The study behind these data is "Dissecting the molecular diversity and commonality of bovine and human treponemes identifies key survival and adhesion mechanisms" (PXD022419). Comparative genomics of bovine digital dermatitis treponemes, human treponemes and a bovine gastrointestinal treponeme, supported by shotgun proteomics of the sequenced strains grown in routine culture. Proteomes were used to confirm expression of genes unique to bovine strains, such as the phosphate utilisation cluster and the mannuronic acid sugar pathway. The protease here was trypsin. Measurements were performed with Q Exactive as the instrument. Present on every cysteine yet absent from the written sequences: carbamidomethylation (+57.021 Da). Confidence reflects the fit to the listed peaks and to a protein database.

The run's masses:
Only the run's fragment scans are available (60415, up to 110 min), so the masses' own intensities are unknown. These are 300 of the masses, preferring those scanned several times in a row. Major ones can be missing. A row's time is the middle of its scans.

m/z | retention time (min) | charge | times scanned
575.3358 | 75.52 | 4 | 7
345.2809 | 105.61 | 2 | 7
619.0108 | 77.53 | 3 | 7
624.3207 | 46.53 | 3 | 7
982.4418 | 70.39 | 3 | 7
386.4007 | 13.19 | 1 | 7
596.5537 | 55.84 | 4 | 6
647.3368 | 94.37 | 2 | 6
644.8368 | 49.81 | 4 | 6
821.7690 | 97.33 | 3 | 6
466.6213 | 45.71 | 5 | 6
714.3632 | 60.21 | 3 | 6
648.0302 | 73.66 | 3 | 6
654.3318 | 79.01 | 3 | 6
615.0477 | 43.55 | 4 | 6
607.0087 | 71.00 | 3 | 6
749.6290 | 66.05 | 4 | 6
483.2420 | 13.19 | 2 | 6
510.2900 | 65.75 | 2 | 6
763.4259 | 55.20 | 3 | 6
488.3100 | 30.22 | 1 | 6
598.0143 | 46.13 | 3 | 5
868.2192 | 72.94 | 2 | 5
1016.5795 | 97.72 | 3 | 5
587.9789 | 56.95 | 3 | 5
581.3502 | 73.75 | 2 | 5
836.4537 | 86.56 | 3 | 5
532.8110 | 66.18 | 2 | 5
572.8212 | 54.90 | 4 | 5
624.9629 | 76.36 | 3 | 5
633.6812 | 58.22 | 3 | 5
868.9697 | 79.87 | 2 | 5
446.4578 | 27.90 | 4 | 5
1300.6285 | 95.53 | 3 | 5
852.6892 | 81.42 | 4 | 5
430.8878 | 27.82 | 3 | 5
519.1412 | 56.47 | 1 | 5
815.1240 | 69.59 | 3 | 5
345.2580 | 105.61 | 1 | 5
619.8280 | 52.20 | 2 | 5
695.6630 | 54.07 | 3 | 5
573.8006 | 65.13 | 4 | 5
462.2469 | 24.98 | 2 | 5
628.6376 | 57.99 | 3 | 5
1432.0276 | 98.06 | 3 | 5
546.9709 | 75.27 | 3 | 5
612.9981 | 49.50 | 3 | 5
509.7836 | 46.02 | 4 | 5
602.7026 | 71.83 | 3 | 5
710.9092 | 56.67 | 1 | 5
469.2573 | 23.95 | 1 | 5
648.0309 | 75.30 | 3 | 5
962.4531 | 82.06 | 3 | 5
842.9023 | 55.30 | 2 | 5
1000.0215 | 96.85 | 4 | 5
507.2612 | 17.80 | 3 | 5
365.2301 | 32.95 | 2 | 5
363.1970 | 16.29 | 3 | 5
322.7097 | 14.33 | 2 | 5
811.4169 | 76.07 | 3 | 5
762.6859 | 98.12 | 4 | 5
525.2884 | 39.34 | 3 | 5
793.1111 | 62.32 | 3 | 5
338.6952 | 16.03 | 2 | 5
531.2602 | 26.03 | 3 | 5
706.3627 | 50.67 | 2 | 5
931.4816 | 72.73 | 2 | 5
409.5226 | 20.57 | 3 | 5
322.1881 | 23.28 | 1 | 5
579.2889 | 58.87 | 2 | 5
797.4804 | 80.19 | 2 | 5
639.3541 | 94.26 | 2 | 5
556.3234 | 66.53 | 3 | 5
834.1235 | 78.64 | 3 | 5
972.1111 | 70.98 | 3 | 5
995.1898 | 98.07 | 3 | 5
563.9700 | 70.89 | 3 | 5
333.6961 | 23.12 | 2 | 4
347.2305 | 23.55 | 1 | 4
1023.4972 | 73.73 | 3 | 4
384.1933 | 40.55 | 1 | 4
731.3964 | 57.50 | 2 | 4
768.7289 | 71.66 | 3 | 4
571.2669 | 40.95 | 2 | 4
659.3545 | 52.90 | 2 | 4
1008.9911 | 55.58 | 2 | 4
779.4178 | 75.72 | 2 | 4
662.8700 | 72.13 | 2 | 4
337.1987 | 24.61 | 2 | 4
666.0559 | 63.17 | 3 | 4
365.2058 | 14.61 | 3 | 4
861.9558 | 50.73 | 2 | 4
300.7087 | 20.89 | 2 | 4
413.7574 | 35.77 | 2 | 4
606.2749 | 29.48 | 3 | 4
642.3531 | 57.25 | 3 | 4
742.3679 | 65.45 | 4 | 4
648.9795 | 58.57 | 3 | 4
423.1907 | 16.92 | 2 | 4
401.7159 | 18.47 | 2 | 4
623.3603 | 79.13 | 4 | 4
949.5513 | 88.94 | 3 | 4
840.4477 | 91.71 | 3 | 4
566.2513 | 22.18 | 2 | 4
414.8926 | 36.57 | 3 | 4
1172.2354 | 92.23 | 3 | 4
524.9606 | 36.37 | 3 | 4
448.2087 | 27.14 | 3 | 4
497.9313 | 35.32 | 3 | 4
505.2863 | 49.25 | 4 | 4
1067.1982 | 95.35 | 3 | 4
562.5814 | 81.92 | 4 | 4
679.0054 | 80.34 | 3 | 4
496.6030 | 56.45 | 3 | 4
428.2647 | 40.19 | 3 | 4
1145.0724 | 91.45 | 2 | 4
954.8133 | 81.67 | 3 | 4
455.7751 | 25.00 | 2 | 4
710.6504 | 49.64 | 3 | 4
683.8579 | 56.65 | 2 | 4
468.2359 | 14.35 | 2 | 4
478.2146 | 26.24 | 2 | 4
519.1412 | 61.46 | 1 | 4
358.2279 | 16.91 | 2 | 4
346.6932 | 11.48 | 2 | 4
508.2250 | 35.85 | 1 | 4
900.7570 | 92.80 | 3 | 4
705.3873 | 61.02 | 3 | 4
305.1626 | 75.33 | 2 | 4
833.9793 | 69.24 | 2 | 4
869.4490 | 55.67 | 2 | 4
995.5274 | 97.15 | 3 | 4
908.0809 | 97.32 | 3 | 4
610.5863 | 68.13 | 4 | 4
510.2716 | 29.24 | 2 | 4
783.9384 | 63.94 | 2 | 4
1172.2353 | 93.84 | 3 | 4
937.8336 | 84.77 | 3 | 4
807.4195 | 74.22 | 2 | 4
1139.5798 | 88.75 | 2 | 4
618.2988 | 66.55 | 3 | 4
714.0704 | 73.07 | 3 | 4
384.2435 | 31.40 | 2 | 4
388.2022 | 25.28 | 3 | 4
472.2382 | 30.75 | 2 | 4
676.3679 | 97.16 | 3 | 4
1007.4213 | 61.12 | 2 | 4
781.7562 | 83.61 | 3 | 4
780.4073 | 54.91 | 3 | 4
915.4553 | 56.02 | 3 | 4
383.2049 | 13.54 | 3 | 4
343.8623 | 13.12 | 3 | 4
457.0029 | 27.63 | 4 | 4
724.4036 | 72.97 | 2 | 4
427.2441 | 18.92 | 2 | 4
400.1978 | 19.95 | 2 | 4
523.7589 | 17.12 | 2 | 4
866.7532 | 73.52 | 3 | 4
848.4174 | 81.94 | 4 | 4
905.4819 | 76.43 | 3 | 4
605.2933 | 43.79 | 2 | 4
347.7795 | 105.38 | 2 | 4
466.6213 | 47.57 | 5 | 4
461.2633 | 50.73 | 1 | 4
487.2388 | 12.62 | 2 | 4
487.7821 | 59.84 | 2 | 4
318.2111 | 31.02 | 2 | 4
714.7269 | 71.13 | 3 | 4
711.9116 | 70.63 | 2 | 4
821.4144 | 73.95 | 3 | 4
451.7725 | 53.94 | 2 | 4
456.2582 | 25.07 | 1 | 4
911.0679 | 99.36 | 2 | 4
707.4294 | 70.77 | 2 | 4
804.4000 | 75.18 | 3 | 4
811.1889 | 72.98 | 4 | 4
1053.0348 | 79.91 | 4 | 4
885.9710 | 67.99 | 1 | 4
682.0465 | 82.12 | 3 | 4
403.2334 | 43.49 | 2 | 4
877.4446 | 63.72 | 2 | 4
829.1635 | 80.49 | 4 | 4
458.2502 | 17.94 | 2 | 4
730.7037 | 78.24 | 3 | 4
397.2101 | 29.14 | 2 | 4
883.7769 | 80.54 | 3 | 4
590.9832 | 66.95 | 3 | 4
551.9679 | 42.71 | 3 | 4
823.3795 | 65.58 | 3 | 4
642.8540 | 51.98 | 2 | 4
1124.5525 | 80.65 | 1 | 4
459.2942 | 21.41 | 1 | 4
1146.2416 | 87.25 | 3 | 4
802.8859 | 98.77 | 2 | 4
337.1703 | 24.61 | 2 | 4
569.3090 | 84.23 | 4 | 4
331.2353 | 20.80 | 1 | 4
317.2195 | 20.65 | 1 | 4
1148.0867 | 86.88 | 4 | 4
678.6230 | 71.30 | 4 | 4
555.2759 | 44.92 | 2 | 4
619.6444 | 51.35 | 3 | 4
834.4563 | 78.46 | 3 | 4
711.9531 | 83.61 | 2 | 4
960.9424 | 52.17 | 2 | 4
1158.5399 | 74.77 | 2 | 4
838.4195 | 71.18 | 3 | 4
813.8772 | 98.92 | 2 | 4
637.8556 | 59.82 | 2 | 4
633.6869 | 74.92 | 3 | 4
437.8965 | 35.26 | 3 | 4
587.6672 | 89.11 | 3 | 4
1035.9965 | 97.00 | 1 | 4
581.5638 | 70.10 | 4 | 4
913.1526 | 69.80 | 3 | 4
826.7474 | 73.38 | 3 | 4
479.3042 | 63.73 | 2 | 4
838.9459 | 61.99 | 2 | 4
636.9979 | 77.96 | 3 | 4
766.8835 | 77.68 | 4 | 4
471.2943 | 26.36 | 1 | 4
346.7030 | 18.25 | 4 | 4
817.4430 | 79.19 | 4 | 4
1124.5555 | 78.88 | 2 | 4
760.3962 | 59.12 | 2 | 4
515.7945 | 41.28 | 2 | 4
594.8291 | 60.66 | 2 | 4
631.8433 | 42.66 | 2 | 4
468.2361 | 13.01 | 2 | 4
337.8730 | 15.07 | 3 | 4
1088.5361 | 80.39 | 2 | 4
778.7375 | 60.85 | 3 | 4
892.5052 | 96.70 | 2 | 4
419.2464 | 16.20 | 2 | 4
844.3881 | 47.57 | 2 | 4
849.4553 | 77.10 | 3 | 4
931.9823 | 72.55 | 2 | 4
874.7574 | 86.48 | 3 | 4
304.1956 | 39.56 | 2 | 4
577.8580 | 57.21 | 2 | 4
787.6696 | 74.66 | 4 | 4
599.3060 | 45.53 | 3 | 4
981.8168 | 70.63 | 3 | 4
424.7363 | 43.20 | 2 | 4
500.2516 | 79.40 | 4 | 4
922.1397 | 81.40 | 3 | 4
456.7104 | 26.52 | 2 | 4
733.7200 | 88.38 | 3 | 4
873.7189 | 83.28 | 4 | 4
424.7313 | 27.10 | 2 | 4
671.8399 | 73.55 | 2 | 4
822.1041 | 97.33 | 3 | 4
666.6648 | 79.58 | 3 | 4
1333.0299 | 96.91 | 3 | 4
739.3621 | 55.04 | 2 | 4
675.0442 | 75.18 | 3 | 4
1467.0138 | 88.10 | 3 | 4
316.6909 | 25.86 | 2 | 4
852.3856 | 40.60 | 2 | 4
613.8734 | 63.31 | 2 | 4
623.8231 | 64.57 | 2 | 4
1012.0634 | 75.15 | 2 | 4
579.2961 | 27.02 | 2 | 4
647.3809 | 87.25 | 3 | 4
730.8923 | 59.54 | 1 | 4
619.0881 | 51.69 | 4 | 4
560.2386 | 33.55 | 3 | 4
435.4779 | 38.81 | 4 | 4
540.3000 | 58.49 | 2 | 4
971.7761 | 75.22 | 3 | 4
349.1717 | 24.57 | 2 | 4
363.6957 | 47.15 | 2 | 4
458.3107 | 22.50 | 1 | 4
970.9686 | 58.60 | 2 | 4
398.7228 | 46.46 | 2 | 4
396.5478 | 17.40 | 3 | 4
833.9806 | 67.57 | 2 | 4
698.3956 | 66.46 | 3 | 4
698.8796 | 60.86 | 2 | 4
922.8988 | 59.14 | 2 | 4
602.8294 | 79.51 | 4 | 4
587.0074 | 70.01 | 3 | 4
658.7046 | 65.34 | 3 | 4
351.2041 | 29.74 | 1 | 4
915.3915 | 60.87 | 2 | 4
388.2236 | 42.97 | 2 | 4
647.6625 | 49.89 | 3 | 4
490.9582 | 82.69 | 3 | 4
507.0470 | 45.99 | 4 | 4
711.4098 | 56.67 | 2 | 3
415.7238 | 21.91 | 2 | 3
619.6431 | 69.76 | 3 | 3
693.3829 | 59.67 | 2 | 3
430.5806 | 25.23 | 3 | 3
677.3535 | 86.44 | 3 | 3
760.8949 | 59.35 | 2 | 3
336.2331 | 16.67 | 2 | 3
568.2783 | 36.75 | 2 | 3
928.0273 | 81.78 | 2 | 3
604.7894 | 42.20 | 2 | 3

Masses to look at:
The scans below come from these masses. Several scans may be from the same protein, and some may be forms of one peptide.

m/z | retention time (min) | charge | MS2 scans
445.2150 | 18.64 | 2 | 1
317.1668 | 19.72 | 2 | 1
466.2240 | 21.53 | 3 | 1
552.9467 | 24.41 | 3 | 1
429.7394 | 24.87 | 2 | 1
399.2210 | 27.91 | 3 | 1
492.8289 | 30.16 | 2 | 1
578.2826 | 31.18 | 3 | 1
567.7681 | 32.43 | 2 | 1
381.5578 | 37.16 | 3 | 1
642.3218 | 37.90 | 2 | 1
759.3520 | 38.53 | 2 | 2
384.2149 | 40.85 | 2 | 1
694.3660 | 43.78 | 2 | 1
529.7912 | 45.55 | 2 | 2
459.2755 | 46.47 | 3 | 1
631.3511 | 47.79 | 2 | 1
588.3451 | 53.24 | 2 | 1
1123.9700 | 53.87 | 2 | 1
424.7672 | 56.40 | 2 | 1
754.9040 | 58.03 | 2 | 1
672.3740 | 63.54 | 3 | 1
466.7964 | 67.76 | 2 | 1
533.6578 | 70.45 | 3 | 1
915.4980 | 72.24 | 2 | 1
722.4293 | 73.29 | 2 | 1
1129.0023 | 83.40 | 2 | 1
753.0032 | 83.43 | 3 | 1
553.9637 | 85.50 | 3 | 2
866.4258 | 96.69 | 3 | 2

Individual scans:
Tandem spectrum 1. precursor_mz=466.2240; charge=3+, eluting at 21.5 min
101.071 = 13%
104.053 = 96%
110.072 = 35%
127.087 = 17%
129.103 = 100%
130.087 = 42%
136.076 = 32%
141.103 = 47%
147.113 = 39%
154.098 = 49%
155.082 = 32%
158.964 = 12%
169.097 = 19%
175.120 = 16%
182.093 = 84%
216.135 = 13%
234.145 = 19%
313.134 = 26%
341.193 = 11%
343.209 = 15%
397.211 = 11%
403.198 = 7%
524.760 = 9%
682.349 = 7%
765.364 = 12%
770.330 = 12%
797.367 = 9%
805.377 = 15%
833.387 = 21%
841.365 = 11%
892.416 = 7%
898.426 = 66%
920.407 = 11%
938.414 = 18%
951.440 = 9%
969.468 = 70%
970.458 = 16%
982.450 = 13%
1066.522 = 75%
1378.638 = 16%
Annotated peaks: 147.11 y1, 234.15 y2, 397.21 y3, 682.35 y5, 797.37 y6, 898.43 y7, 969.47 y8, 1066.52 y9, 129.10 y1-H2O, 130.09 y1-NH3, 216.14 y2-H2O, 951.44 y8-H2O, 524.76 y9-H2O^2, 182.09 b2-H2O, 313.13 b3-H2O, 982.45 b9-H2O, 101.07 a1, 141.10 internal PA-CO, 169.10 internal PA, 104.05 immonium M, 136.08 immonium Y
Putative peptide: QAMPATDREYSK [very high, 99%]
Source protein: Hexokinase (FUT82_04650, A0A0B7GQK8, Treponema phagedenis)

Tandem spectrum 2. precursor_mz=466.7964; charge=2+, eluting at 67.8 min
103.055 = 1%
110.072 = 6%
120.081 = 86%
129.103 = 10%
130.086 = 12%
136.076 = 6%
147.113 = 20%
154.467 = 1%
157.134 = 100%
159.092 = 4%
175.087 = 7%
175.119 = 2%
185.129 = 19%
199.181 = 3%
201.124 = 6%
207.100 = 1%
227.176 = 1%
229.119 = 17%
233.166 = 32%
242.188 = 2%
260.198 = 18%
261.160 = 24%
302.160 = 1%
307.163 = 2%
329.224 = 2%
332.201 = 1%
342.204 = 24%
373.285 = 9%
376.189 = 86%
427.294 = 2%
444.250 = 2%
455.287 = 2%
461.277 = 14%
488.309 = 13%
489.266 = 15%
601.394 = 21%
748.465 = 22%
Annotated peaks: 147.11 y1, 260.20 y2, 373.29 y3, 488.31 y4, 601.39 y5, 748.47 y6, 185.13 b2, 332.20 b3, 129.10 y1-H2O, 130.09 y1-NH3, 242.19 y2-H2O, 157.13 a2, 199.18 internal LI-CO, 201.12 internal LD-CO, 227.18 internal LI, 229.12 internal LD, 233.17 internal LF-CO, 261.16 internal LF, 342.20 internal LDL, 376.19 internal FLD, 455.29 internal LDLI, 120.08 immonium F
Putative peptide: ALFLDLIK [very high, 99%]
Source protein: Holliday junction branch migration complex subunit RuvA (ruvA, A0A0B7GU66, Treponema phagedenis)

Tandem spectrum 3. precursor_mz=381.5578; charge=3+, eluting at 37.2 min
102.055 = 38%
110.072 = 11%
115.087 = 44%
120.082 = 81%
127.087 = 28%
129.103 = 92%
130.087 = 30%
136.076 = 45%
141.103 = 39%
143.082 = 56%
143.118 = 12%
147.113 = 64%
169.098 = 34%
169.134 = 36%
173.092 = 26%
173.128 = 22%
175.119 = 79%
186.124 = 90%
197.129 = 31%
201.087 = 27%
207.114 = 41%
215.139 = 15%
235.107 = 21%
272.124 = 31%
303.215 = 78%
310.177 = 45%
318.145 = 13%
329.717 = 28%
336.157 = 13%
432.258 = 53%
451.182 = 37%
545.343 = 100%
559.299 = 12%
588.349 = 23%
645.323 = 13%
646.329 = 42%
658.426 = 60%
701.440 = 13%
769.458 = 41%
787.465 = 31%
Annotated peaks: 175.12 y1, 303.22 y2, 432.26 y3, 545.34 y4, 658.43 y5, 329.72 y5^2, 787.47 y6, 769.46 y6-H2O, 186.12 a2, 272.12 internal AAE, 102.06 immonium E
Putative peptide: NVAAEILEKR [very high, 99%]
Source protein: Dephospho-CoA kinase (coaE, A0A0B7GXA3, Treponema phagedenis)

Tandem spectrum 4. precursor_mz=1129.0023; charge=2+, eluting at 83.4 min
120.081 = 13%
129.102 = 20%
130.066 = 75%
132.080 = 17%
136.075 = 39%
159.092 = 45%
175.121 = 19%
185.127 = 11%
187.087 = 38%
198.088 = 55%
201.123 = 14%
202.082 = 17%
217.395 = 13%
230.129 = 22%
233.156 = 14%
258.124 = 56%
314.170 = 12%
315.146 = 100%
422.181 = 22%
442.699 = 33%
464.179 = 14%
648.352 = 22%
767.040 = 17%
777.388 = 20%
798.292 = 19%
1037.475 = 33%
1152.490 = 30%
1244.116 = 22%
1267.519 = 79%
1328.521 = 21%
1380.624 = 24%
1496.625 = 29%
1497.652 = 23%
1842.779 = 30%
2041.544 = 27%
Annotated peaks: 175.12 y1, 422.18 y3, 648.35 y5, 777.39 y6, 1037.48 y8, 1152.49 y9, 1267.52 y10, 1380.62 y11, 258.12 b2, 315.15 b3, 230.13 a2, 201.12 internal LS, 202.08 internal SN, 464.18 internal SNFD, 120.08 immonium F, 159.09 immonium W
Putative peptide: AWGVSNFDIDDMEELLSCR [very high, 99%]
Source protein: Aldo/keto reductase (FUT82_00960, A0A0B7GYV5, Treponema phagedenis)

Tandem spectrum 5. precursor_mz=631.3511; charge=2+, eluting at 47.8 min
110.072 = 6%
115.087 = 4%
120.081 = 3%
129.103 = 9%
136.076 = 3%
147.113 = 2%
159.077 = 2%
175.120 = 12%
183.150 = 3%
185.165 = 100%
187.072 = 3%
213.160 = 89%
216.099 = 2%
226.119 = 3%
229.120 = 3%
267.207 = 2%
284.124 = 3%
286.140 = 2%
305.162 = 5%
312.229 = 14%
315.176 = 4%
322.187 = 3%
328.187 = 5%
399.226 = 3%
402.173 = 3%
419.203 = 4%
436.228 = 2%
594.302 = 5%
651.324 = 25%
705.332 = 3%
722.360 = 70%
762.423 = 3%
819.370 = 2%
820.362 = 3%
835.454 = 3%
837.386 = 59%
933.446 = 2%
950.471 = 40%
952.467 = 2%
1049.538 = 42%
Annotated peaks: 175.12 y1, 322.19 y2, 436.23 y3, 594.30 y5, 651.32 y6, 722.36 y7, 837.39 y8, 419.20 y8^2, 950.47 y9, 1049.54 y10, 213.16 b2, 312.23 b3, 305.16 y2-NH3, 705.33 y7-NH3, 819.37 y8-H2O, 820.36 y8-NH3, 933.45 y9-NH3, 185.17 a2, 159.08 internal GT, 187.07 internal DA, 216.10 internal TN, 229.12 internal ID, 328.19 internal VID, 399.23 internal VIDA, 120.08 immonium F
Putative peptide: VIVIDAGGTNFR [very high, 99%]
Source protein: Hexokinase (FUT82_04650, A0A0B7GQK8, Treponema phagedenis)

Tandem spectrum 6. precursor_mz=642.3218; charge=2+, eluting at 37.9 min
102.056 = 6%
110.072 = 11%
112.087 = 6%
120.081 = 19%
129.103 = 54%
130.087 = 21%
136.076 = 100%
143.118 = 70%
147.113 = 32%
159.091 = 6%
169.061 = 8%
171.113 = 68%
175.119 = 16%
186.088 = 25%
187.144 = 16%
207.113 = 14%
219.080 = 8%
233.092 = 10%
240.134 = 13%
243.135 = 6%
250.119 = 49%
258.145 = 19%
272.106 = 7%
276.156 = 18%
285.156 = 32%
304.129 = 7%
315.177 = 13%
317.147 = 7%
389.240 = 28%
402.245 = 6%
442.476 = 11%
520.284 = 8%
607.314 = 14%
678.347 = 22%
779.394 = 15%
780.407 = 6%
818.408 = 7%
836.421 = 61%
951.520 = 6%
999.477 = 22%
Annotated peaks: 147.11 y1, 276.16 y2, 389.24 y3, 520.28 y4, 607.31 y5, 678.35 y6, 779.39 y7, 836.42 y8, 999.48 y9, 171.11 b2, 285.16 b3, 129.10 y1-H2O, 130.09 y1-NH3, 258.15 y2-H2O, 818.41 y8-H2O, 143.12 a2, 186.09 internal AN, 219.08 internal SM, 243.14 internal LE, 317.15 internal GTAS, 102.06 immonium E, 136.08 immonium Y
Putative peptide: VANYGTASMLEK [very high, 99%]
Source protein: Dephospho-CoA kinase (coaE, A0A0B7GXA3, Treponema phagedenis)

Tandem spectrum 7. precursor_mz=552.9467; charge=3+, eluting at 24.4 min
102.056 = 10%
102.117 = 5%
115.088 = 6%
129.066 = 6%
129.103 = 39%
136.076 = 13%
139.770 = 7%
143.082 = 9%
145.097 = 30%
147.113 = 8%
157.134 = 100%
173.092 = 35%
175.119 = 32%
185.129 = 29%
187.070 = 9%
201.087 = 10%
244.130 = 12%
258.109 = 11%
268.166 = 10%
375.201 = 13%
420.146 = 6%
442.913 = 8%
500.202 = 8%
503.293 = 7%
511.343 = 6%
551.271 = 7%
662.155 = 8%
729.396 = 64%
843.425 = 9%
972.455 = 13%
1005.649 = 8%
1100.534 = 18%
Annotated peaks: 175.12 y1, 375.20 y3, 503.29 y4, 729.40 y6, 843.43 y7, 1100.53 y10, 185.13 b2, 268.17 b3-H2O, 157.13 a2, 115.09 internal AA-CO, 129.07 internal GA, 143.08 internal AA, 145.10 internal TA-CO, 173.09 internal TA, 187.07 internal EG, 201.09 internal AE, 244.13 internal TAA, 258.11 internal AEG, 102.06 immonium E
Putative peptide: AITAAEGAENPEKAER [high, 90%]
Source protein: Anaerobic ribonucleoside-triphosphate reductase (nrdD, A0A0B7GYI7, Treponema phagedenis)

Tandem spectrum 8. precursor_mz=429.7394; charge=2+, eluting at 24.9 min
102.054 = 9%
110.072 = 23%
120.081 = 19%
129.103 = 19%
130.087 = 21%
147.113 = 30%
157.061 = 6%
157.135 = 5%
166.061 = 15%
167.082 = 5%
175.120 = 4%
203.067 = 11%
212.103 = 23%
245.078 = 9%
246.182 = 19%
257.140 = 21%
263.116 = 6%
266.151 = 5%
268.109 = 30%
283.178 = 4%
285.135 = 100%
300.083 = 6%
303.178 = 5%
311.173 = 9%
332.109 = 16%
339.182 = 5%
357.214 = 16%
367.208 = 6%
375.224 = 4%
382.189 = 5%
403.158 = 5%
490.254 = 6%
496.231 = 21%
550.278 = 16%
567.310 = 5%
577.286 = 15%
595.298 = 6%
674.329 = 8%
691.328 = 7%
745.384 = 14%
Annotated peaks: 175.12 y1, 303.18 y2, 745.38 y6, 157.14 a2, 102.05 immonium E
Putative peptide: IAELEQR [low, 45%]; ICPLEVK [very low, 20%]; something unlisted [very low, 35%]
Source protein: Anaerobic ribonucleoside-triphosphate reductase (nrdD, A0A0B7GYI7, Treponema phagedenis), if the peptide is right
Another precursor seems to contribute: FHPNVNSDEVK, 3+, precursor 429.21. Ions: 147.11 y1, 246.18 y2, 285.14 b2, 375.22 y3, 382.19 b3, 490.25 y4, 496.23 b4, 577.29 y5, 595.30 b5, 691.33 y6

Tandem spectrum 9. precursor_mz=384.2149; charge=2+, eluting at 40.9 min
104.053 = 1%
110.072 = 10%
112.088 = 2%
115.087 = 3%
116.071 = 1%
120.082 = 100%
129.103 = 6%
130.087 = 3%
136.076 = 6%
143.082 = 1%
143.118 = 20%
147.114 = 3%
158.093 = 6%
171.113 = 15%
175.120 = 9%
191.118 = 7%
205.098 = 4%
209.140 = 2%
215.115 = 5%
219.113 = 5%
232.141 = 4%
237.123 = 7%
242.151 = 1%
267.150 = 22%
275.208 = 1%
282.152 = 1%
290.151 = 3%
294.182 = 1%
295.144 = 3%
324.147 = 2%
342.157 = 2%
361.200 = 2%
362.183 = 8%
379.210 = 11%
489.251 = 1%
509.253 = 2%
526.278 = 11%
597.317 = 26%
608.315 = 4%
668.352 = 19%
Annotated peaks: 175.12 y1, 232.14 y2, 379.21 y3, 526.28 y4, 597.32 y5, 668.35 y6, 171.11 b2, 242.15 b3, 158.09 y1-NH3, 215.12 y2-NH3, 361.20 y3-H2O, 362.18 y3-NH3, 509.25 y4-NH3, 143.12 a2, 115.09 internal AA-CO, 143.08 internal AA, 191.12 internal AF-CO, 205.10 internal FG, 219.11 internal AF, 267.15 internal FF-CO, 290.15 internal AAF, 295.14 internal FF, 112.09 immonium R-NH3, 120.08 immonium F
Putative peptide: VAAFFGR [very high, 99%]
Source protein: Hexokinase (FUT82_04650, A0A0B7GQK8, Treponema phagedenis)

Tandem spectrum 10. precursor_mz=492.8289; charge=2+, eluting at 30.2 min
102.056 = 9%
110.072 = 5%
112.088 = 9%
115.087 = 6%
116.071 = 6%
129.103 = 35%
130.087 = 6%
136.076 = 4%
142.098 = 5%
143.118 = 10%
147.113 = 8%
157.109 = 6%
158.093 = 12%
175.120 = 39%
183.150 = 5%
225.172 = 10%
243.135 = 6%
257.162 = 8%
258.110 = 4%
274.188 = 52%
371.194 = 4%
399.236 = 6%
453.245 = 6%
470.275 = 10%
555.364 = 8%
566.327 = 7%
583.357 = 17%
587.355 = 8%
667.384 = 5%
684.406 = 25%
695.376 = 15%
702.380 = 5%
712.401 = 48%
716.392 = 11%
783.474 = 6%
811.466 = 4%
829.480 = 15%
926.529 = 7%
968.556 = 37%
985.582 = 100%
Annotated peaks: no assignments
Putative peptide: unidentified
Several fragments fit a peptide of similar m/z: RLEALEVR, 2+, precursor 493.30. Ions: 175.12 y1, 274.19 y2, 399.24 b3, 470.28 b4, 583.36 b5, 587.36 y5, 712.40 b6, 716.39 y6, 811.47 b7, 829.48 y7

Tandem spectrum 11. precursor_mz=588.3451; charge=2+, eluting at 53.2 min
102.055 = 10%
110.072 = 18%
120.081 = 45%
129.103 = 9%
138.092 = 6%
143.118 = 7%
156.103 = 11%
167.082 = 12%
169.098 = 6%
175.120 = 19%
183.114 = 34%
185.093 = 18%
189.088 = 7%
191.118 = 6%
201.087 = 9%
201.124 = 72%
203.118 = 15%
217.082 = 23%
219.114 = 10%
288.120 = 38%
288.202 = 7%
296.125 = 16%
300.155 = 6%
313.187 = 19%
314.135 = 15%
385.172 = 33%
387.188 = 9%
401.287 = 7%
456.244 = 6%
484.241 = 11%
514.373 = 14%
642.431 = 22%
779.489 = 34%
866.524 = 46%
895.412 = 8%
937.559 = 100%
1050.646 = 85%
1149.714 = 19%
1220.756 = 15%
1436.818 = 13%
Annotated peaks: 219.11 b2, 129.10 y1-H2O, 191.12 a2, 120.08 immonium F
Putative peptide: FAAANIAASVIK [low, 60%]; something unlisted [low, 40%]
Source protein: Hexokinase (FUT82_04650, A0A0B7GQK8, Treponema phagedenis), if the peptide is right
Another precursor seems to contribute: EVPSEAVIASHQLLLR, 3+, precursor 588.00. Ions: 175.12 y1, 288.20 y2, 401.29 y3, 514.37 y4, 642.43 y5, 779.49 y6, 866.52 y7, 937.56 y8, 1050.65 y9, 1149.71 y10, 1436.82 y13

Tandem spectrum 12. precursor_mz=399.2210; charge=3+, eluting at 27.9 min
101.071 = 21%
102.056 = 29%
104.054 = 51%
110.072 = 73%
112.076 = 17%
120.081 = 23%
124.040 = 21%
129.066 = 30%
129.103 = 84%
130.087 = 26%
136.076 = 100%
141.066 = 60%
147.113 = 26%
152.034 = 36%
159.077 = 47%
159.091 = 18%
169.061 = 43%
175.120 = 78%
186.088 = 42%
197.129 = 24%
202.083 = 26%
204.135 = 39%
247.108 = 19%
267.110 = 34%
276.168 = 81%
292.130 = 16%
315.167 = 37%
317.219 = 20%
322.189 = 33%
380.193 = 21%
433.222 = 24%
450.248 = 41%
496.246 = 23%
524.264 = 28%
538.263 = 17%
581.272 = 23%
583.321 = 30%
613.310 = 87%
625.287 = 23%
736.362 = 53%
Annotated peaks: 147.11 y1, 204.14 y2, 317.22 y3, 583.32 y5, 186.09 b2, 129.10 y1-H2O, 130.09 y1-NH3, 169.06 b2-NH3, 101.07 immonium Q, 102.06 immonium E, 110.07 immonium H
Putative peptide: GQLSNIHEIGK [very high, 99%]
Source protein: Holliday junction branch migration complex subunit RuvA (ruvA, A0A0B7GU66, Treponema phagedenis)

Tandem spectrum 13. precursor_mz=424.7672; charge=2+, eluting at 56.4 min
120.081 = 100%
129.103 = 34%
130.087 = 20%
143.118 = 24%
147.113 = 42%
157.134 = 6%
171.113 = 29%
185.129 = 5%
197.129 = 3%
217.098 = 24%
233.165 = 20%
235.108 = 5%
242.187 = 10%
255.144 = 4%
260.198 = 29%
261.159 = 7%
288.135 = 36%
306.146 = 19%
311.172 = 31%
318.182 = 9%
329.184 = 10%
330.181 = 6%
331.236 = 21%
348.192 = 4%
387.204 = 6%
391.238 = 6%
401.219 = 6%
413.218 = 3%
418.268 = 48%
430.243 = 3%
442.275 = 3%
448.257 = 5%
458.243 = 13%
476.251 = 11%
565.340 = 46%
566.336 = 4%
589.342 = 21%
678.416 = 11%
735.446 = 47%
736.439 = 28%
Annotated peaks: 147.11 y1, 260.20 y2, 331.24 y3, 418.27 y4, 565.34 y5, 678.42 y6, 735.45 y7, 171.11 b2, 589.34 b6, 129.10 y1-H2O, 130.09 y1-NH3, 242.19 y2-H2O, 143.12 a2, 157.13 internal AL-CO, 185.13 internal AL, 217.10 internal FS-H2O, 233.17 internal LF-CO, 235.11 internal FS, 261.16 internal LF, 288.14 internal FSA-H2O, 306.15 internal FSA, 318.18 internal GLF, 330.18 internal LFS-H2O, 348.19 internal LFS, 120.08 immonium F
Putative peptide: LGLFSALK [very high, 99%]
Source protein: tRNA-2-methylthio-N(6)-dimethylallyladenosine synthase (miaB, A0A0B7GV77, Treponema phagedenis)

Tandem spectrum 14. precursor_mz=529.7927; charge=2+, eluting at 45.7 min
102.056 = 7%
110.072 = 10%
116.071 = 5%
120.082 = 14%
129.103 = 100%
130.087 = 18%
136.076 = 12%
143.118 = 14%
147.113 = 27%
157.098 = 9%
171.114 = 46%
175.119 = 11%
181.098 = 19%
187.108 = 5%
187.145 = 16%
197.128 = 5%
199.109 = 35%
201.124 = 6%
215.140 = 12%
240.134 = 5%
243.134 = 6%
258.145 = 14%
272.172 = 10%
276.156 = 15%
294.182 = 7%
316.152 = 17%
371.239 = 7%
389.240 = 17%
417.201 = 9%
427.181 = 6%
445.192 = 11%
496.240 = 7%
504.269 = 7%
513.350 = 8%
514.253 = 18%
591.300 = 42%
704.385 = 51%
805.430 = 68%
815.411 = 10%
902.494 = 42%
Annotated peaks: 147.11 y1, 276.16 y2, 389.24 y3, 504.27 y4, 591.30 y5, 704.39 y6, 805.43 y7, 902.49 y8, 157.10 b2, 130.09 y1-NH3, 258.15 y2-H2O, 129.10 a2, 171.11 internal PT-CO, 181.10 internal PT-H2O, 187.15 internal TI-CO, 197.13 internal VP, 199.11 internal PT, 201.12 internal IS, 215.14 internal TI, 243.13 internal LE, 316.15 internal ISD, 417.20 internal TISD, 445.19 internal SDLE, 514.25 internal PTISD, 102.06 immonium E
Putative peptide: GVPTISDLEK [very high, 99%]
Source protein: Hexokinase (FUT82_04650, A0A0B7GQK8, Treponema phagedenis)

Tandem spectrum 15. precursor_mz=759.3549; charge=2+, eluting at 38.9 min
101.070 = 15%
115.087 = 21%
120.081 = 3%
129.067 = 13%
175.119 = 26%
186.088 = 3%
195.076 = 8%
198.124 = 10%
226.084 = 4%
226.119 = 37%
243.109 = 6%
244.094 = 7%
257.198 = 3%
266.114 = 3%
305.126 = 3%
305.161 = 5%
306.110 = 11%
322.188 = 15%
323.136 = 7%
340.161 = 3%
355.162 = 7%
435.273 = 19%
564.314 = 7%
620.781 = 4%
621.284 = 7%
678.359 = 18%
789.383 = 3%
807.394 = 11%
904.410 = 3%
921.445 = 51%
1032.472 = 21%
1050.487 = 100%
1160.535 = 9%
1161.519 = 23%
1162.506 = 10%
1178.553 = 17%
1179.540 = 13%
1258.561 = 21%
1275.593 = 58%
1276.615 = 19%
Annotated peaks: 175.12 y1, 322.19 y2, 435.27 y3, 564.31 y4, 678.36 y5, 807.39 y6, 921.45 y7, 1050.49 y8, 1178.55 y9, 1275.59 y10, 129.07 b2, 243.11 b3, 340.16 b4, 305.16 y2-NH3, 789.38 y6-H2O, 904.41 y7-NH3, 1032.47 y8-H2O, 1160.54 y9-H2O, 1161.52 y9-NH3, 1258.56 y10-NH3, 226.08 b3-NH3, 323.14 b4-NH3, 101.07 a2, 186.09 internal AN, 198.12 internal PQ-CO, 226.12 internal PQ, 244.09 internal EN, 355.16 internal PQE, 120.08 immonium F
Putative peptide: GANPQENENELFR [very high, 99%]
Source protein: Holliday junction branch migration complex subunit RuvA (ruvA, A0A0B7GU66, Treponema phagedenis)

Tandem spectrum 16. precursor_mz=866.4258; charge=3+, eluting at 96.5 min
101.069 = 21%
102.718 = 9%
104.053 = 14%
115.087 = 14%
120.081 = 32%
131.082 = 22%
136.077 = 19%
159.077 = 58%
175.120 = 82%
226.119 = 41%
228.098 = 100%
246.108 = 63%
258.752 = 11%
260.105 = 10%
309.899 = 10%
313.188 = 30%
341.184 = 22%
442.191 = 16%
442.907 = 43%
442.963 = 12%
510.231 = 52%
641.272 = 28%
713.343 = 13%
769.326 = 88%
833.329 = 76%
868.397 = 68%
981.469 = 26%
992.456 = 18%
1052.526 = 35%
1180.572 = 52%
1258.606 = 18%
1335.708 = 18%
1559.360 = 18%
Annotated peaks: 175.12 y1, 510.23 y4, 641.27 y5, 769.33 y6, 868.40 y7, 981.47 y8, 1052.53 y9, 1180.57 y10, 159.08 b2, 246.11 b3, 228.10 b3-H2O, 341.18 b4-H2O, 131.08 a2, 226.12 internal PQ, 260.11 internal QM, 313.19 internal IQA, 442.19 internal PQSE, 104.05 immonium M, 120.08 immonium F, 136.08 immonium Y
Putative peptide: SASIPQSEFEDIIQALVQMGYDR [high, 90%]
Source protein: Holliday junction branch migration complex subunit RuvA (ruvA, A0A0B7GU66, Treponema phagedenis)

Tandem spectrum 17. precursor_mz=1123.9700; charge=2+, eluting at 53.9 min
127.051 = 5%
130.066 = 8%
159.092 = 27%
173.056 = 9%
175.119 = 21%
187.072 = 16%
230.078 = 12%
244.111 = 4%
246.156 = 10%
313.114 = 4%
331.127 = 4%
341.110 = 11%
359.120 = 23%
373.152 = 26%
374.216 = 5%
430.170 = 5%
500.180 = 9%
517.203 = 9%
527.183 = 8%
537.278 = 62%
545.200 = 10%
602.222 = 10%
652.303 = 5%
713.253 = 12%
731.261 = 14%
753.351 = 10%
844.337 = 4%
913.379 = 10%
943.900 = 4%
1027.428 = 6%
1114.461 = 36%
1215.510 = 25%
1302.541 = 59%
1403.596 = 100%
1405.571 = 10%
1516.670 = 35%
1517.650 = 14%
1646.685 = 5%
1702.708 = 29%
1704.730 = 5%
Annotated peaks: no assignments
Putative peptide: no peptide assigned

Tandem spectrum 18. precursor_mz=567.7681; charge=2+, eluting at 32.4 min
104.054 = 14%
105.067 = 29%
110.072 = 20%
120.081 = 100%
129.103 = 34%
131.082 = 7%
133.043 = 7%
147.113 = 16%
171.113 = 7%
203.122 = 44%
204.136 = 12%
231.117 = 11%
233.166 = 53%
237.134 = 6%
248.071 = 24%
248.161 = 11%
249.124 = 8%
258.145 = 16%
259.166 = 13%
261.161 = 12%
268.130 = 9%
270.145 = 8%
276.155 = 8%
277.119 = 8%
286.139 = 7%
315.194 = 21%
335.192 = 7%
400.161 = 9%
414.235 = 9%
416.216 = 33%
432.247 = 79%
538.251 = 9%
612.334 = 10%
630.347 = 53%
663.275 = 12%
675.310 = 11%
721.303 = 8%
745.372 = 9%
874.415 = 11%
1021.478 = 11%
Annotated peaks: 147.11 y1, 276.16 y2, 538.25 y4, 675.31 y5, 248.07 b2, 129.10 y1-H2O, 258.15 y2-H2O, 400.16 internal HFD, 110.07 immonium H, 120.08 immonium F, 133.04 immonium C(cam)
Putative peptide: SCLVHFDEK [very high, 99%]
Source protein: Hexokinase (FUT82_04650, A0A0B7GQK8, Treponema phagedenis)
Another precursor seems to contribute: IFEDPTPSTK, 2+, precursor 567.79. Ions: 248.16 y2, 261.16 b2, 335.19 y3, 432.25 y4, 630.35 y6, 745.37 y7, 874.42 y8, 1021.48 y9

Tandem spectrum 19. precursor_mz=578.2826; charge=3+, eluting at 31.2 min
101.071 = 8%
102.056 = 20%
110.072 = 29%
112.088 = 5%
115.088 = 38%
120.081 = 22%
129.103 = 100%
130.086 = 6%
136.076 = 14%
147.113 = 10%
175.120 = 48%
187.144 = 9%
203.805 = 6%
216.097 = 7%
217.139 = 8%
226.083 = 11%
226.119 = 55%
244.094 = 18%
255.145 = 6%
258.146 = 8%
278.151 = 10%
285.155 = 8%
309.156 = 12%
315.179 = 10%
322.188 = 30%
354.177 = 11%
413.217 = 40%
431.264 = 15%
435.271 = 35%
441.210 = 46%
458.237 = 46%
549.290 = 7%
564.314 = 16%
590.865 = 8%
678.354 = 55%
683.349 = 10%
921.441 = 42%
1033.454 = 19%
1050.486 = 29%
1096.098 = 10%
Compared with scan 15, this peptide measures about 215.13 Da heavier. Recurring here: scan 15's y1, y2, y3, y4, y5, y7 and y8. Moved by the same mass: that scan's b3 to 458.24 (b5 here).
Annotated peaks: 175.12 y1, 322.19 y2, 435.27 y3, 564.31 y4, 678.35 y5, 921.44 y7, 1050.49 y8, 458.24 b5, 278.15 b6^2, 683.35 b7, 1033.45 y8-NH3, 255.15 b3-H2O, 441.21 b5-NH3, 216.10 internal EN-CO, 226.08 internal EN-H2O, 226.12 internal PQ, 244.09 internal EN, 101.07 immonium Q, 102.06 immonium E, 112.09 immonium R-NH3, 120.08 immonium F
Putative peptide: SKGANPQENENELFR [very high, 99%]
Source protein: Holliday junction branch migration complex subunit RuvA (ruvA, A0A0B7GU66, Treponema phagedenis)

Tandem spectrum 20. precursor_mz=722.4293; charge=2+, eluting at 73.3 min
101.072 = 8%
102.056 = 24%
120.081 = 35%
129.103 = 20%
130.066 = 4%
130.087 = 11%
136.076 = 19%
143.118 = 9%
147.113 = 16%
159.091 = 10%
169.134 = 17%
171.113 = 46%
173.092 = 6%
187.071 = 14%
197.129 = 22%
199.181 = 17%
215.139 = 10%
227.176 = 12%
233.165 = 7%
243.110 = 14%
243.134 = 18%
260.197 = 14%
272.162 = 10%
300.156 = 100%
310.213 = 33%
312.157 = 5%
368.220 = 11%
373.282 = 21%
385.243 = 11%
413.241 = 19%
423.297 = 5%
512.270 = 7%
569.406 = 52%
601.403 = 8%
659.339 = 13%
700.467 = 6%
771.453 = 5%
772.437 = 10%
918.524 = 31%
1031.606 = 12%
Annotated peaks: 147.11 y1, 260.20 y2, 373.28 y3, 569.41 y5, 771.45 y7, 918.52 y8, 1031.61 y9, 171.11 b2, 300.16 b3, 413.24 b4, 129.10 y1-H2O, 130.09 y1-NH3, 143.12 a2, 272.16 a3, 385.24 a4, 169.13 internal PV-CO, 187.07 internal GE, 197.13 internal PV, 199.18 internal LL-CO, 215.14 internal EL-CO, 227.18 internal LL, 243.13 internal EL, 310.21 internal PVL, 312.16 internal DPV, 423.30 internal PVLL, 102.06 immonium E, 120.08 immonium F
Putative peptide: LGELLFSDPVLLK [very high, 99%]
Source protein: Dephospho-CoA kinase (coaE, A0A0B7GXA3, Treponema phagedenis)

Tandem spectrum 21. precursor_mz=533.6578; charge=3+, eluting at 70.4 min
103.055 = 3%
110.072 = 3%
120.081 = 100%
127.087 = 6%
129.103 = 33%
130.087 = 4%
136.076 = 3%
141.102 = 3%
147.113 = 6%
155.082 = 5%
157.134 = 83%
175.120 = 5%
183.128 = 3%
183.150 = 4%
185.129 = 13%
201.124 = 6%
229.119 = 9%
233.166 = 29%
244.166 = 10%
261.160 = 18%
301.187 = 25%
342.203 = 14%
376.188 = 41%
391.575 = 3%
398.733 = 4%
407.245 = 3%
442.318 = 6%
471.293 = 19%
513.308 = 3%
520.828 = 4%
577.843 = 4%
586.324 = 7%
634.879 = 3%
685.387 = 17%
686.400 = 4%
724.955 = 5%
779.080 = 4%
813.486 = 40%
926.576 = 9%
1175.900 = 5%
Compared with scan 2, this peptide measures about 666.37 Da heavier. Shared peaks include that scan's b2 and y1. Moved by the same mass: scan 2's y2 to 926.58 (y9 here).
Annotated peaks: 147.11 y1, 244.17 y2, 301.19 y3, 471.29 y5, 586.32 y6, 685.39 y7, 813.49 y8, 407.25 y8^2, 926.58 y9, 577.84 y11^2, 185.13 b2, 129.10 y1-H2O, 130.09 y1-NH3, 398.73 y8-NH3^2, 157.13 a2, 127.09 internal GP-CO, 155.08 internal GP, 201.12 internal LD-CO, 229.12 internal LD, 233.17 internal LF-CO, 261.16 internal LF, 342.20 internal LDL, 376.19 internal FLD, 120.08 immonium F
Putative peptide: ALFLDLIKVDGIGPK [very high, 99%]
Source protein: Holliday junction branch migration complex subunit RuvA (ruvA, A0A0B7GU66, Treponema phagedenis)

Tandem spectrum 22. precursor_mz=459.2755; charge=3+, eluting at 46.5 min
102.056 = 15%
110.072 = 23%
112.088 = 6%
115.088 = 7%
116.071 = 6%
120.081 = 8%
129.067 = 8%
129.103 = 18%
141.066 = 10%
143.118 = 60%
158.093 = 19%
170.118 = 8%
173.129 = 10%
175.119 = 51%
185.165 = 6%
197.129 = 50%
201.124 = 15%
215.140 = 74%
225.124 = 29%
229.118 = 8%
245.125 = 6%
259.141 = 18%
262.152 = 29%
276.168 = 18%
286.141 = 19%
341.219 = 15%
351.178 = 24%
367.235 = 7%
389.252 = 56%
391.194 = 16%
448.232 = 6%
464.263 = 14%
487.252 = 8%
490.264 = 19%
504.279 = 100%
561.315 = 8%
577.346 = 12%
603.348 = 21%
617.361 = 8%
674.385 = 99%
Annotated peaks: 175.12 y1, 262.15 y2, 391.19 y3, 490.26 y4, 603.35 y5, 351.18 b3, 464.26 b4, 577.35 b5, 158.09 y1-NH3, 245.13 y2-NH3, 102.06 immonium E, 110.07 immonium H, 112.09 immonium R-NH3
Putative peptide: VNHILPVLVESR [very high, 99%]
Source protein: tRNA-2-methylthio-N(6)-dimethylallyladenosine synthase (miaB, A0A0B7GV77, Treponema phagedenis)
Another precursor seems to contribute: ELGIDLTR, 2+, precursor 458.76. Ions: 276.17 y2, 389.25 y3, 504.28 y4, 617.36 y5, 674.39 y6

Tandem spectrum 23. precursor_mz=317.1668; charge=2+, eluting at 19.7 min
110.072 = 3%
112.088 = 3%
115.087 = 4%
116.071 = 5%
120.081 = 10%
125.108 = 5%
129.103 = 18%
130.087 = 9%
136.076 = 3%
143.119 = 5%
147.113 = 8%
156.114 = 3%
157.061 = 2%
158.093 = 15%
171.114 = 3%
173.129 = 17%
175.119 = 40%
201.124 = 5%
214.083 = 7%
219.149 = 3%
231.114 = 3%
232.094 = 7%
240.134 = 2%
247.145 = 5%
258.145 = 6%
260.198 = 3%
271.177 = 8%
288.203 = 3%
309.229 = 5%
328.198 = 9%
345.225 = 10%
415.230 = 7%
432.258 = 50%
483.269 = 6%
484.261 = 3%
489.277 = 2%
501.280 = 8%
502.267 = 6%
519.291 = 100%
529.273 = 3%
Annotated peaks: no assignments
Putative peptide: none found

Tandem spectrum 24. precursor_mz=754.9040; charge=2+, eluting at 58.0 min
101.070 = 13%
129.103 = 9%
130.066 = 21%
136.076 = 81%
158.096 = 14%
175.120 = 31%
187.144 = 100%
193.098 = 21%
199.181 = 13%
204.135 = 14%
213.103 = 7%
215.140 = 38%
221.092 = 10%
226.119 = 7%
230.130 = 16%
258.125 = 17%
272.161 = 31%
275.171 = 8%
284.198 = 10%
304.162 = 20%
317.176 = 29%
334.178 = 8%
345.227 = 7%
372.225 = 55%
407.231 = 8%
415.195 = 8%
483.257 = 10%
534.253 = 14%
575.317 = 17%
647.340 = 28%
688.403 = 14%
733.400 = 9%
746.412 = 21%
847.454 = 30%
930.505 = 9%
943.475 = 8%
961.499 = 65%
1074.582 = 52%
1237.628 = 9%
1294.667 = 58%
Annotated peaks: 175.12 y1, 304.16 y2, 534.25 y4, 647.34 y5, 746.41 y6, 847.45 y7, 961.50 y8, 1074.58 y9, 1294.67 y11, 215.14 b2, 272.16 b3, 415.20 y3-H2O, 187.14 a2, 193.10 internal GY-CO, 221.09 internal GY, 334.18 internal LGY, 136.08 immonium Y
Putative peptide: TLGYLNTVLTEER [very high, 99%]
Source protein: Hexokinase (FUT82_04650, A0A0B7GQK8, Treponema phagedenis)
Another precursor seems to contribute: LIGAPPGYVGYDEGGQLTEAVR, 3+, precursor 754.72. Ions: 284.20 b3, 345.23 y3, 575.32 y5, 688.40 y6, 930.51 y9

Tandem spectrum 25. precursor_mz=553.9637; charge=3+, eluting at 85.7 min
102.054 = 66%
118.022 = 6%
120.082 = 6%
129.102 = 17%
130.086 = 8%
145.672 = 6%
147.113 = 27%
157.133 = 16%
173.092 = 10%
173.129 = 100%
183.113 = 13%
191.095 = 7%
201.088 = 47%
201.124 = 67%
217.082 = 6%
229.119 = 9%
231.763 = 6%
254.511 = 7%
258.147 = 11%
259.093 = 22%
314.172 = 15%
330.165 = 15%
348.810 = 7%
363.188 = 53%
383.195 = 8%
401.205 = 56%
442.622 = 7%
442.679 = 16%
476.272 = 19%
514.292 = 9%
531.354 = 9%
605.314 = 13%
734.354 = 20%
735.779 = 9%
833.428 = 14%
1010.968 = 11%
Annotated peaks: 147.11 y1, 363.19 y3, 476.27 y4, 605.31 y5, 734.35 y6, 833.43 y7, 201.12 b2, 330.17 b3, 401.21 b4, 514.29 b5, 129.10 y1-H2O, 130.09 y1-NH3, 258.15 y2-H2O, 173.09 y3-H2O^2, 183.11 b2-H2O, 383.20 b4-H2O, 173.13 a2, 201.09 internal EA, 217.08 internal SE, 229.12 internal EV, 259.09 internal EE, 314.17 internal LEA, 102.05 immonium E
Putative peptide: SLEAILAEVEELSEK [very high, 99%]
Source protein: tRNA-2-methylthio-N(6)-dimethylallyladenosine synthase (miaB, A0A0B7GV77, Treponema phagedenis)

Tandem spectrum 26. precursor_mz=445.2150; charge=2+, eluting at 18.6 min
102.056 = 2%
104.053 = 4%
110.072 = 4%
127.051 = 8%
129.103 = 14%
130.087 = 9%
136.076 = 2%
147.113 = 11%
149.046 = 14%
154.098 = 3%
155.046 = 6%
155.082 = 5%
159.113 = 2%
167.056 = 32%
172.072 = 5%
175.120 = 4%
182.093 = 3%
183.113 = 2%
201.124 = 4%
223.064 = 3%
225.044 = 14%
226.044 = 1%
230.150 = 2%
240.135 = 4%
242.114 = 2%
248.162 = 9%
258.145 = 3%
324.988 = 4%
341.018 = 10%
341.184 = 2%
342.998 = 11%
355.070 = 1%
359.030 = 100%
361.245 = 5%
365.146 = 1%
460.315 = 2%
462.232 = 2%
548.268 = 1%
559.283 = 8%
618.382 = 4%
Against scan 1, the neutral mass is about 507.23 Da lighter. Moved by the same mass: that scan's y5 to 175.12 (y1 here), y8 to 462.23 (y4 here), y9 to 559.28 (y5 here).
Annotated peaks: 175.12 y1, 462.23 y4, 559.28 y5, 182.09 b2-H2O, 104.05 immonium M
Putative peptide: QAMPATDR [high, 90%]
Source protein: Hexokinase (FUT82_04650, A0A0B7GQK8, Treponema phagedenis)

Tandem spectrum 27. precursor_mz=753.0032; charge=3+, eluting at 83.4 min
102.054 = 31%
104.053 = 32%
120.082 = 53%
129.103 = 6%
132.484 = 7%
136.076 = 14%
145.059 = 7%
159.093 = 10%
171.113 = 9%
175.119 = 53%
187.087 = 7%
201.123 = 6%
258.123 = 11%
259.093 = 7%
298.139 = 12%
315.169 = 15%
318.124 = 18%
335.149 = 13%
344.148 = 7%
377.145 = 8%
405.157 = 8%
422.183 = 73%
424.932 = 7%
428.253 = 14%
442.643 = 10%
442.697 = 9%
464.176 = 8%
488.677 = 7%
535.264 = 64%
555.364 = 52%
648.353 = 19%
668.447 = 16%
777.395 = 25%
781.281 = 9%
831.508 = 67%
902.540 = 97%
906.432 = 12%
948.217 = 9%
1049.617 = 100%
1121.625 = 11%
Same neutral mass as scan 4, at another charge and at about the same time. Recurring here: that scan's b2, y1, y3, y5 and y6.
Annotated peaks: 175.12 y1, 335.15 y2, 422.18 y3, 535.26 y4, 648.35 y5, 777.40 y6, 906.43 y7, 258.12 b2, 318.12 y2-NH3, 405.16 y3-NH3, 201.12 internal LS, 259.09 internal EE, 344.15 internal DID, 377.15 internal NFD, 464.18 internal SNFD, 102.05 immonium E, 104.05 immonium M, 120.08 immonium F, 159.09 immonium W
Putative peptide: AWGVSNFDIDDMEELLSCR [high, 90%]
Source protein: Aldo/keto reductase (FUT82_00960, A0A0B7GYV5, Treponema phagedenis)

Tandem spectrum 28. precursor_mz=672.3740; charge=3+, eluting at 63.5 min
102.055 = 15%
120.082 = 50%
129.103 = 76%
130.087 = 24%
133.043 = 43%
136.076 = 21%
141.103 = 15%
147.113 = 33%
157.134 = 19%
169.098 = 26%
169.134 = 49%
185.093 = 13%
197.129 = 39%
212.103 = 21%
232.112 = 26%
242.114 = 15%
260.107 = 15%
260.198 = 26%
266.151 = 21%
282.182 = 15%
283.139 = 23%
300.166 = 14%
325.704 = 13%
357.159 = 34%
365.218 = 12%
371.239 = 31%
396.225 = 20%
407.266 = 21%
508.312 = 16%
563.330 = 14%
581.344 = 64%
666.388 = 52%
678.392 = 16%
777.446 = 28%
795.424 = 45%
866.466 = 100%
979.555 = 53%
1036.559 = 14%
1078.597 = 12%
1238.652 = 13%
Annotated peaks: 147.11 y1, 260.20 y2, 407.27 y3, 508.31 y4, 666.39 y6, 795.42 y7, 866.47 y8, 979.56 y9, 1078.60 y10, 1238.65 y11, 300.17 b3, 581.34 b6, 678.39 b7, 777.45 b8, 1036.56 b10, 129.10 y1-H2O, 130.09 y1-NH3, 169.10 b2-NH3, 283.14 b3-NH3, 563.33 b6-H2O, 169.13 internal PV-CO, 197.13 internal PV, 212.10 internal NP, 232.11 internal VC-CO, 260.11 internal VC, 282.18 internal PAL, 357.16 internal PVC, 396.23 internal NPAL, 102.06 immonium E, 120.08 immonium F, 133.04 immonium C(cam)
Putative peptide: GKNPALPVCVLAEGTTFLK [very high, 99%]
Source protein: Hexokinase (FUT82_04650, A0A0B7GQK8, Treponema phagedenis)

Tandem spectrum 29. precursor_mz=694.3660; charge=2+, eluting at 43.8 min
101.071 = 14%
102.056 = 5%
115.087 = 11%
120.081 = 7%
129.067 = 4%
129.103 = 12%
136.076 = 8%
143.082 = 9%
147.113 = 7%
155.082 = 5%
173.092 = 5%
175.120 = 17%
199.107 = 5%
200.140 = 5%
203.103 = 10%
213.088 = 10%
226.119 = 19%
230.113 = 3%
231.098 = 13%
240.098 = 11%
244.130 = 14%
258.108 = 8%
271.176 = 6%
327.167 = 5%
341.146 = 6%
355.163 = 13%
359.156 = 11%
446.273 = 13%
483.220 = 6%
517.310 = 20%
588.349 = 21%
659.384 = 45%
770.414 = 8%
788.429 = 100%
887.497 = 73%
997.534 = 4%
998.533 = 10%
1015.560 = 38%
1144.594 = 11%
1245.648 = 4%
Annotated peaks: 175.12 y1, 446.27 y4, 517.31 y5, 588.35 y6, 659.38 y7, 788.43 y8, 887.50 y9, 1015.56 y10, 1144.59 y11, 1245.65 y12, 143.08 b2, 244.13 b3, 271.18 y2-NH3, 770.41 y8-H2O, 998.53 y10-NH3, 226.12 b3-H2O, 355.16 b4-H2O, 483.22 b5-H2O, 115.09 a2, 155.08 internal AT-H2O, 173.09 internal AT, 203.10 internal TE-CO, 213.09 internal TE-H2O, 230.11 internal AAS, 231.10 internal TE, 240.10 internal EQ-H2O, 258.11 internal EQ, 341.15 internal TEQ-H2O, 359.16 internal TEQ, 101.07 immonium Q, 102.06 immonium E
Putative peptide: AATEQVEAAASALR [very high, 99%]
Source protein: Holliday junction branch migration complex subunit RuvA (ruvA, A0A0B7GU66, Treponema phagedenis)

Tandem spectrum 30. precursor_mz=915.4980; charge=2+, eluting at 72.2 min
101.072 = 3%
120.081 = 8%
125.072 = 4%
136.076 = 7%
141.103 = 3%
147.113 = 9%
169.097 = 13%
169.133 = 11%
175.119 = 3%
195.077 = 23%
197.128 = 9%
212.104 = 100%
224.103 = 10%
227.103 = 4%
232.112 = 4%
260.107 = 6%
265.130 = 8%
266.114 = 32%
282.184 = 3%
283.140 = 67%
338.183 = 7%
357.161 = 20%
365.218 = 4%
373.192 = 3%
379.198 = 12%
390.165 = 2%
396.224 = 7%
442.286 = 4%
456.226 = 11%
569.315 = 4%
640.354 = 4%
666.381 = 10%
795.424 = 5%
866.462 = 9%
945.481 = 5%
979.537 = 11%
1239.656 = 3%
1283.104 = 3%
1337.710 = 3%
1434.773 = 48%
Relative to scan 28, this peptide measures about 185.12 Da lighter. Shared peaks include that scan's y1, y6, y7, y8 and y9. Shifted by that mass: scan 28's b6 to 396.22 (b4 here).
Annotated peaks: 147.11 y1, 666.38 y6, 795.42 y7, 866.46 y8, 979.54 y9, 1337.71 y12, 1434.77 y13, 212.10 b2, 283.14 b3, 396.22 b4, 195.08 b2-NH3, 265.13 b3-H2O, 266.11 b3-NH3, 379.20 b4-NH3, 141.10 internal PA-CO, 169.10 internal PA, 169.13 internal PV-CO, 197.13 internal PV, 232.11 internal VC-CO, 260.11 internal VC, 357.16 internal PVC, 373.19 internal CVL, 456.23 internal PVCV, 569.32 internal PVCVL, 120.08 immonium F
Putative peptide: NPALPVCVLAEGTTFLK [very high, 99%]
Source protein: Hexokinase (FUT82_04650, A0A0B7GQK8, Treponema phagedenis)

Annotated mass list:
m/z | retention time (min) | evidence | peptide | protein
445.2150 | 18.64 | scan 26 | QAMPATDR | Hexokinase (A0A0B7GQK8)
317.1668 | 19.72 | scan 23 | not assigned | -
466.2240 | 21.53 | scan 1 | QAMPATDREYSK | Hexokinase (A0A0B7GQK8)
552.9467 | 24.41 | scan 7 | AITAAEGAENPEKAER | nrdD
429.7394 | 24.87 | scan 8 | IAELEQR (only a guess) | nrdD, if the peptide is right
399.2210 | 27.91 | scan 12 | GQLSNIHEIGK | ruvA
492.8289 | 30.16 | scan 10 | not assigned | -
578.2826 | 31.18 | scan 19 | SKGANPQENENELFR | ruvA
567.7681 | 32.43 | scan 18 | SCLVHFDEK | Hexokinase (A0A0B7GQK8)
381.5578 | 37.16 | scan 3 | NVAAEILEKR | coaE
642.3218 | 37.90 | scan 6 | VANYGTASMLEK | coaE
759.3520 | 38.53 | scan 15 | GANPQENENELFR | ruvA
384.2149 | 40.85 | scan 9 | VAAFFGR | Hexokinase (A0A0B7GQK8)
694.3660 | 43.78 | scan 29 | AATEQVEAAASALR | ruvA
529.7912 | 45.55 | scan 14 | GVPTISDLEK | Hexokinase (A0A0B7GQK8)
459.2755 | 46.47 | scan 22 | VNHILPVLVESR | miaB
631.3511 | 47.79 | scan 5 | VIVIDAGGTNFR | Hexokinase (A0A0B7GQK8)
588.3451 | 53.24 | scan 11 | FAAANIAASVIK (uncertain) | Hexokinase (A0A0B7GQK8), if the peptide is right
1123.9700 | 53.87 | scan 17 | not assigned | -
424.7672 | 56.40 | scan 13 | LGLFSALK | miaB
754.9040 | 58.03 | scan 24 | TLGYLNTVLTEER | Hexokinase (A0A0B7GQK8)
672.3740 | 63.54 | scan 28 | GKNPALPVCVLAEGTTFLK | Hexokinase (A0A0B7GQK8)
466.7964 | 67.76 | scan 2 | ALFLDLIK | ruvA
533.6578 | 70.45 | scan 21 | ALFLDLIKVDGIGPK | ruvA
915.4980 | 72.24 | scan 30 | NPALPVCVLAEGTTFLK | Hexokinase (A0A0B7GQK8)
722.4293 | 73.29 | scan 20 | LGELLFSDPVLLK | coaE
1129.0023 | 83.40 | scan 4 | AWGVSNFDIDDMEELLSCR | Aldo/keto reductase (A0A0B7GYV5)
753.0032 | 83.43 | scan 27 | AWGVSNFDIDDMEELLSCR | Aldo/keto reductase (A0A0B7GYV5)
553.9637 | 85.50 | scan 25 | SLEAILAEVEELSEK | miaB
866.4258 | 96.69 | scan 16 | SASIPQSEFEDIIQALVQMGYDR | ruvA

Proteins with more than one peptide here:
- Scans 1, 5, 9, 14, 18, 24, 26, 28 and 30: 9 peptides of Hexokinase (FUT82_04650, A0A0B7GQK8, Treponema phagedenis). These scans cover residues 7-13, 71-113, 385-403 and 411-423 of its 446 residues. Scan 11 may belong here too.
- Scans 2, 12, 15, 16, 19, 21 and 29: 7 peptides of Holliday junction branch migration complex subunit RuvA (ruvA, A0A0B7GU66, Treponema phagedenis). These scans cover residues 70-84, 130-163 and 165-193 of its 203 residues.
- Scans 3, 6 and 20: 3 peptides of Dephospho-CoA kinase (coaE, A0A0B7GXA3, Treponema phagedenis). These scans cover residues 20-29, 78-90 and 188-199 of its 210 residues.
- Scans 13, 22 and 25: 3 peptides of tRNA-2-methylthio-N(6)-dimethylallyladenosine synthase (miaB, A0A0B7GV77, Treponema phagedenis). These scans cover residues 60-67, 182-196 and 390-401 of its 455 residues.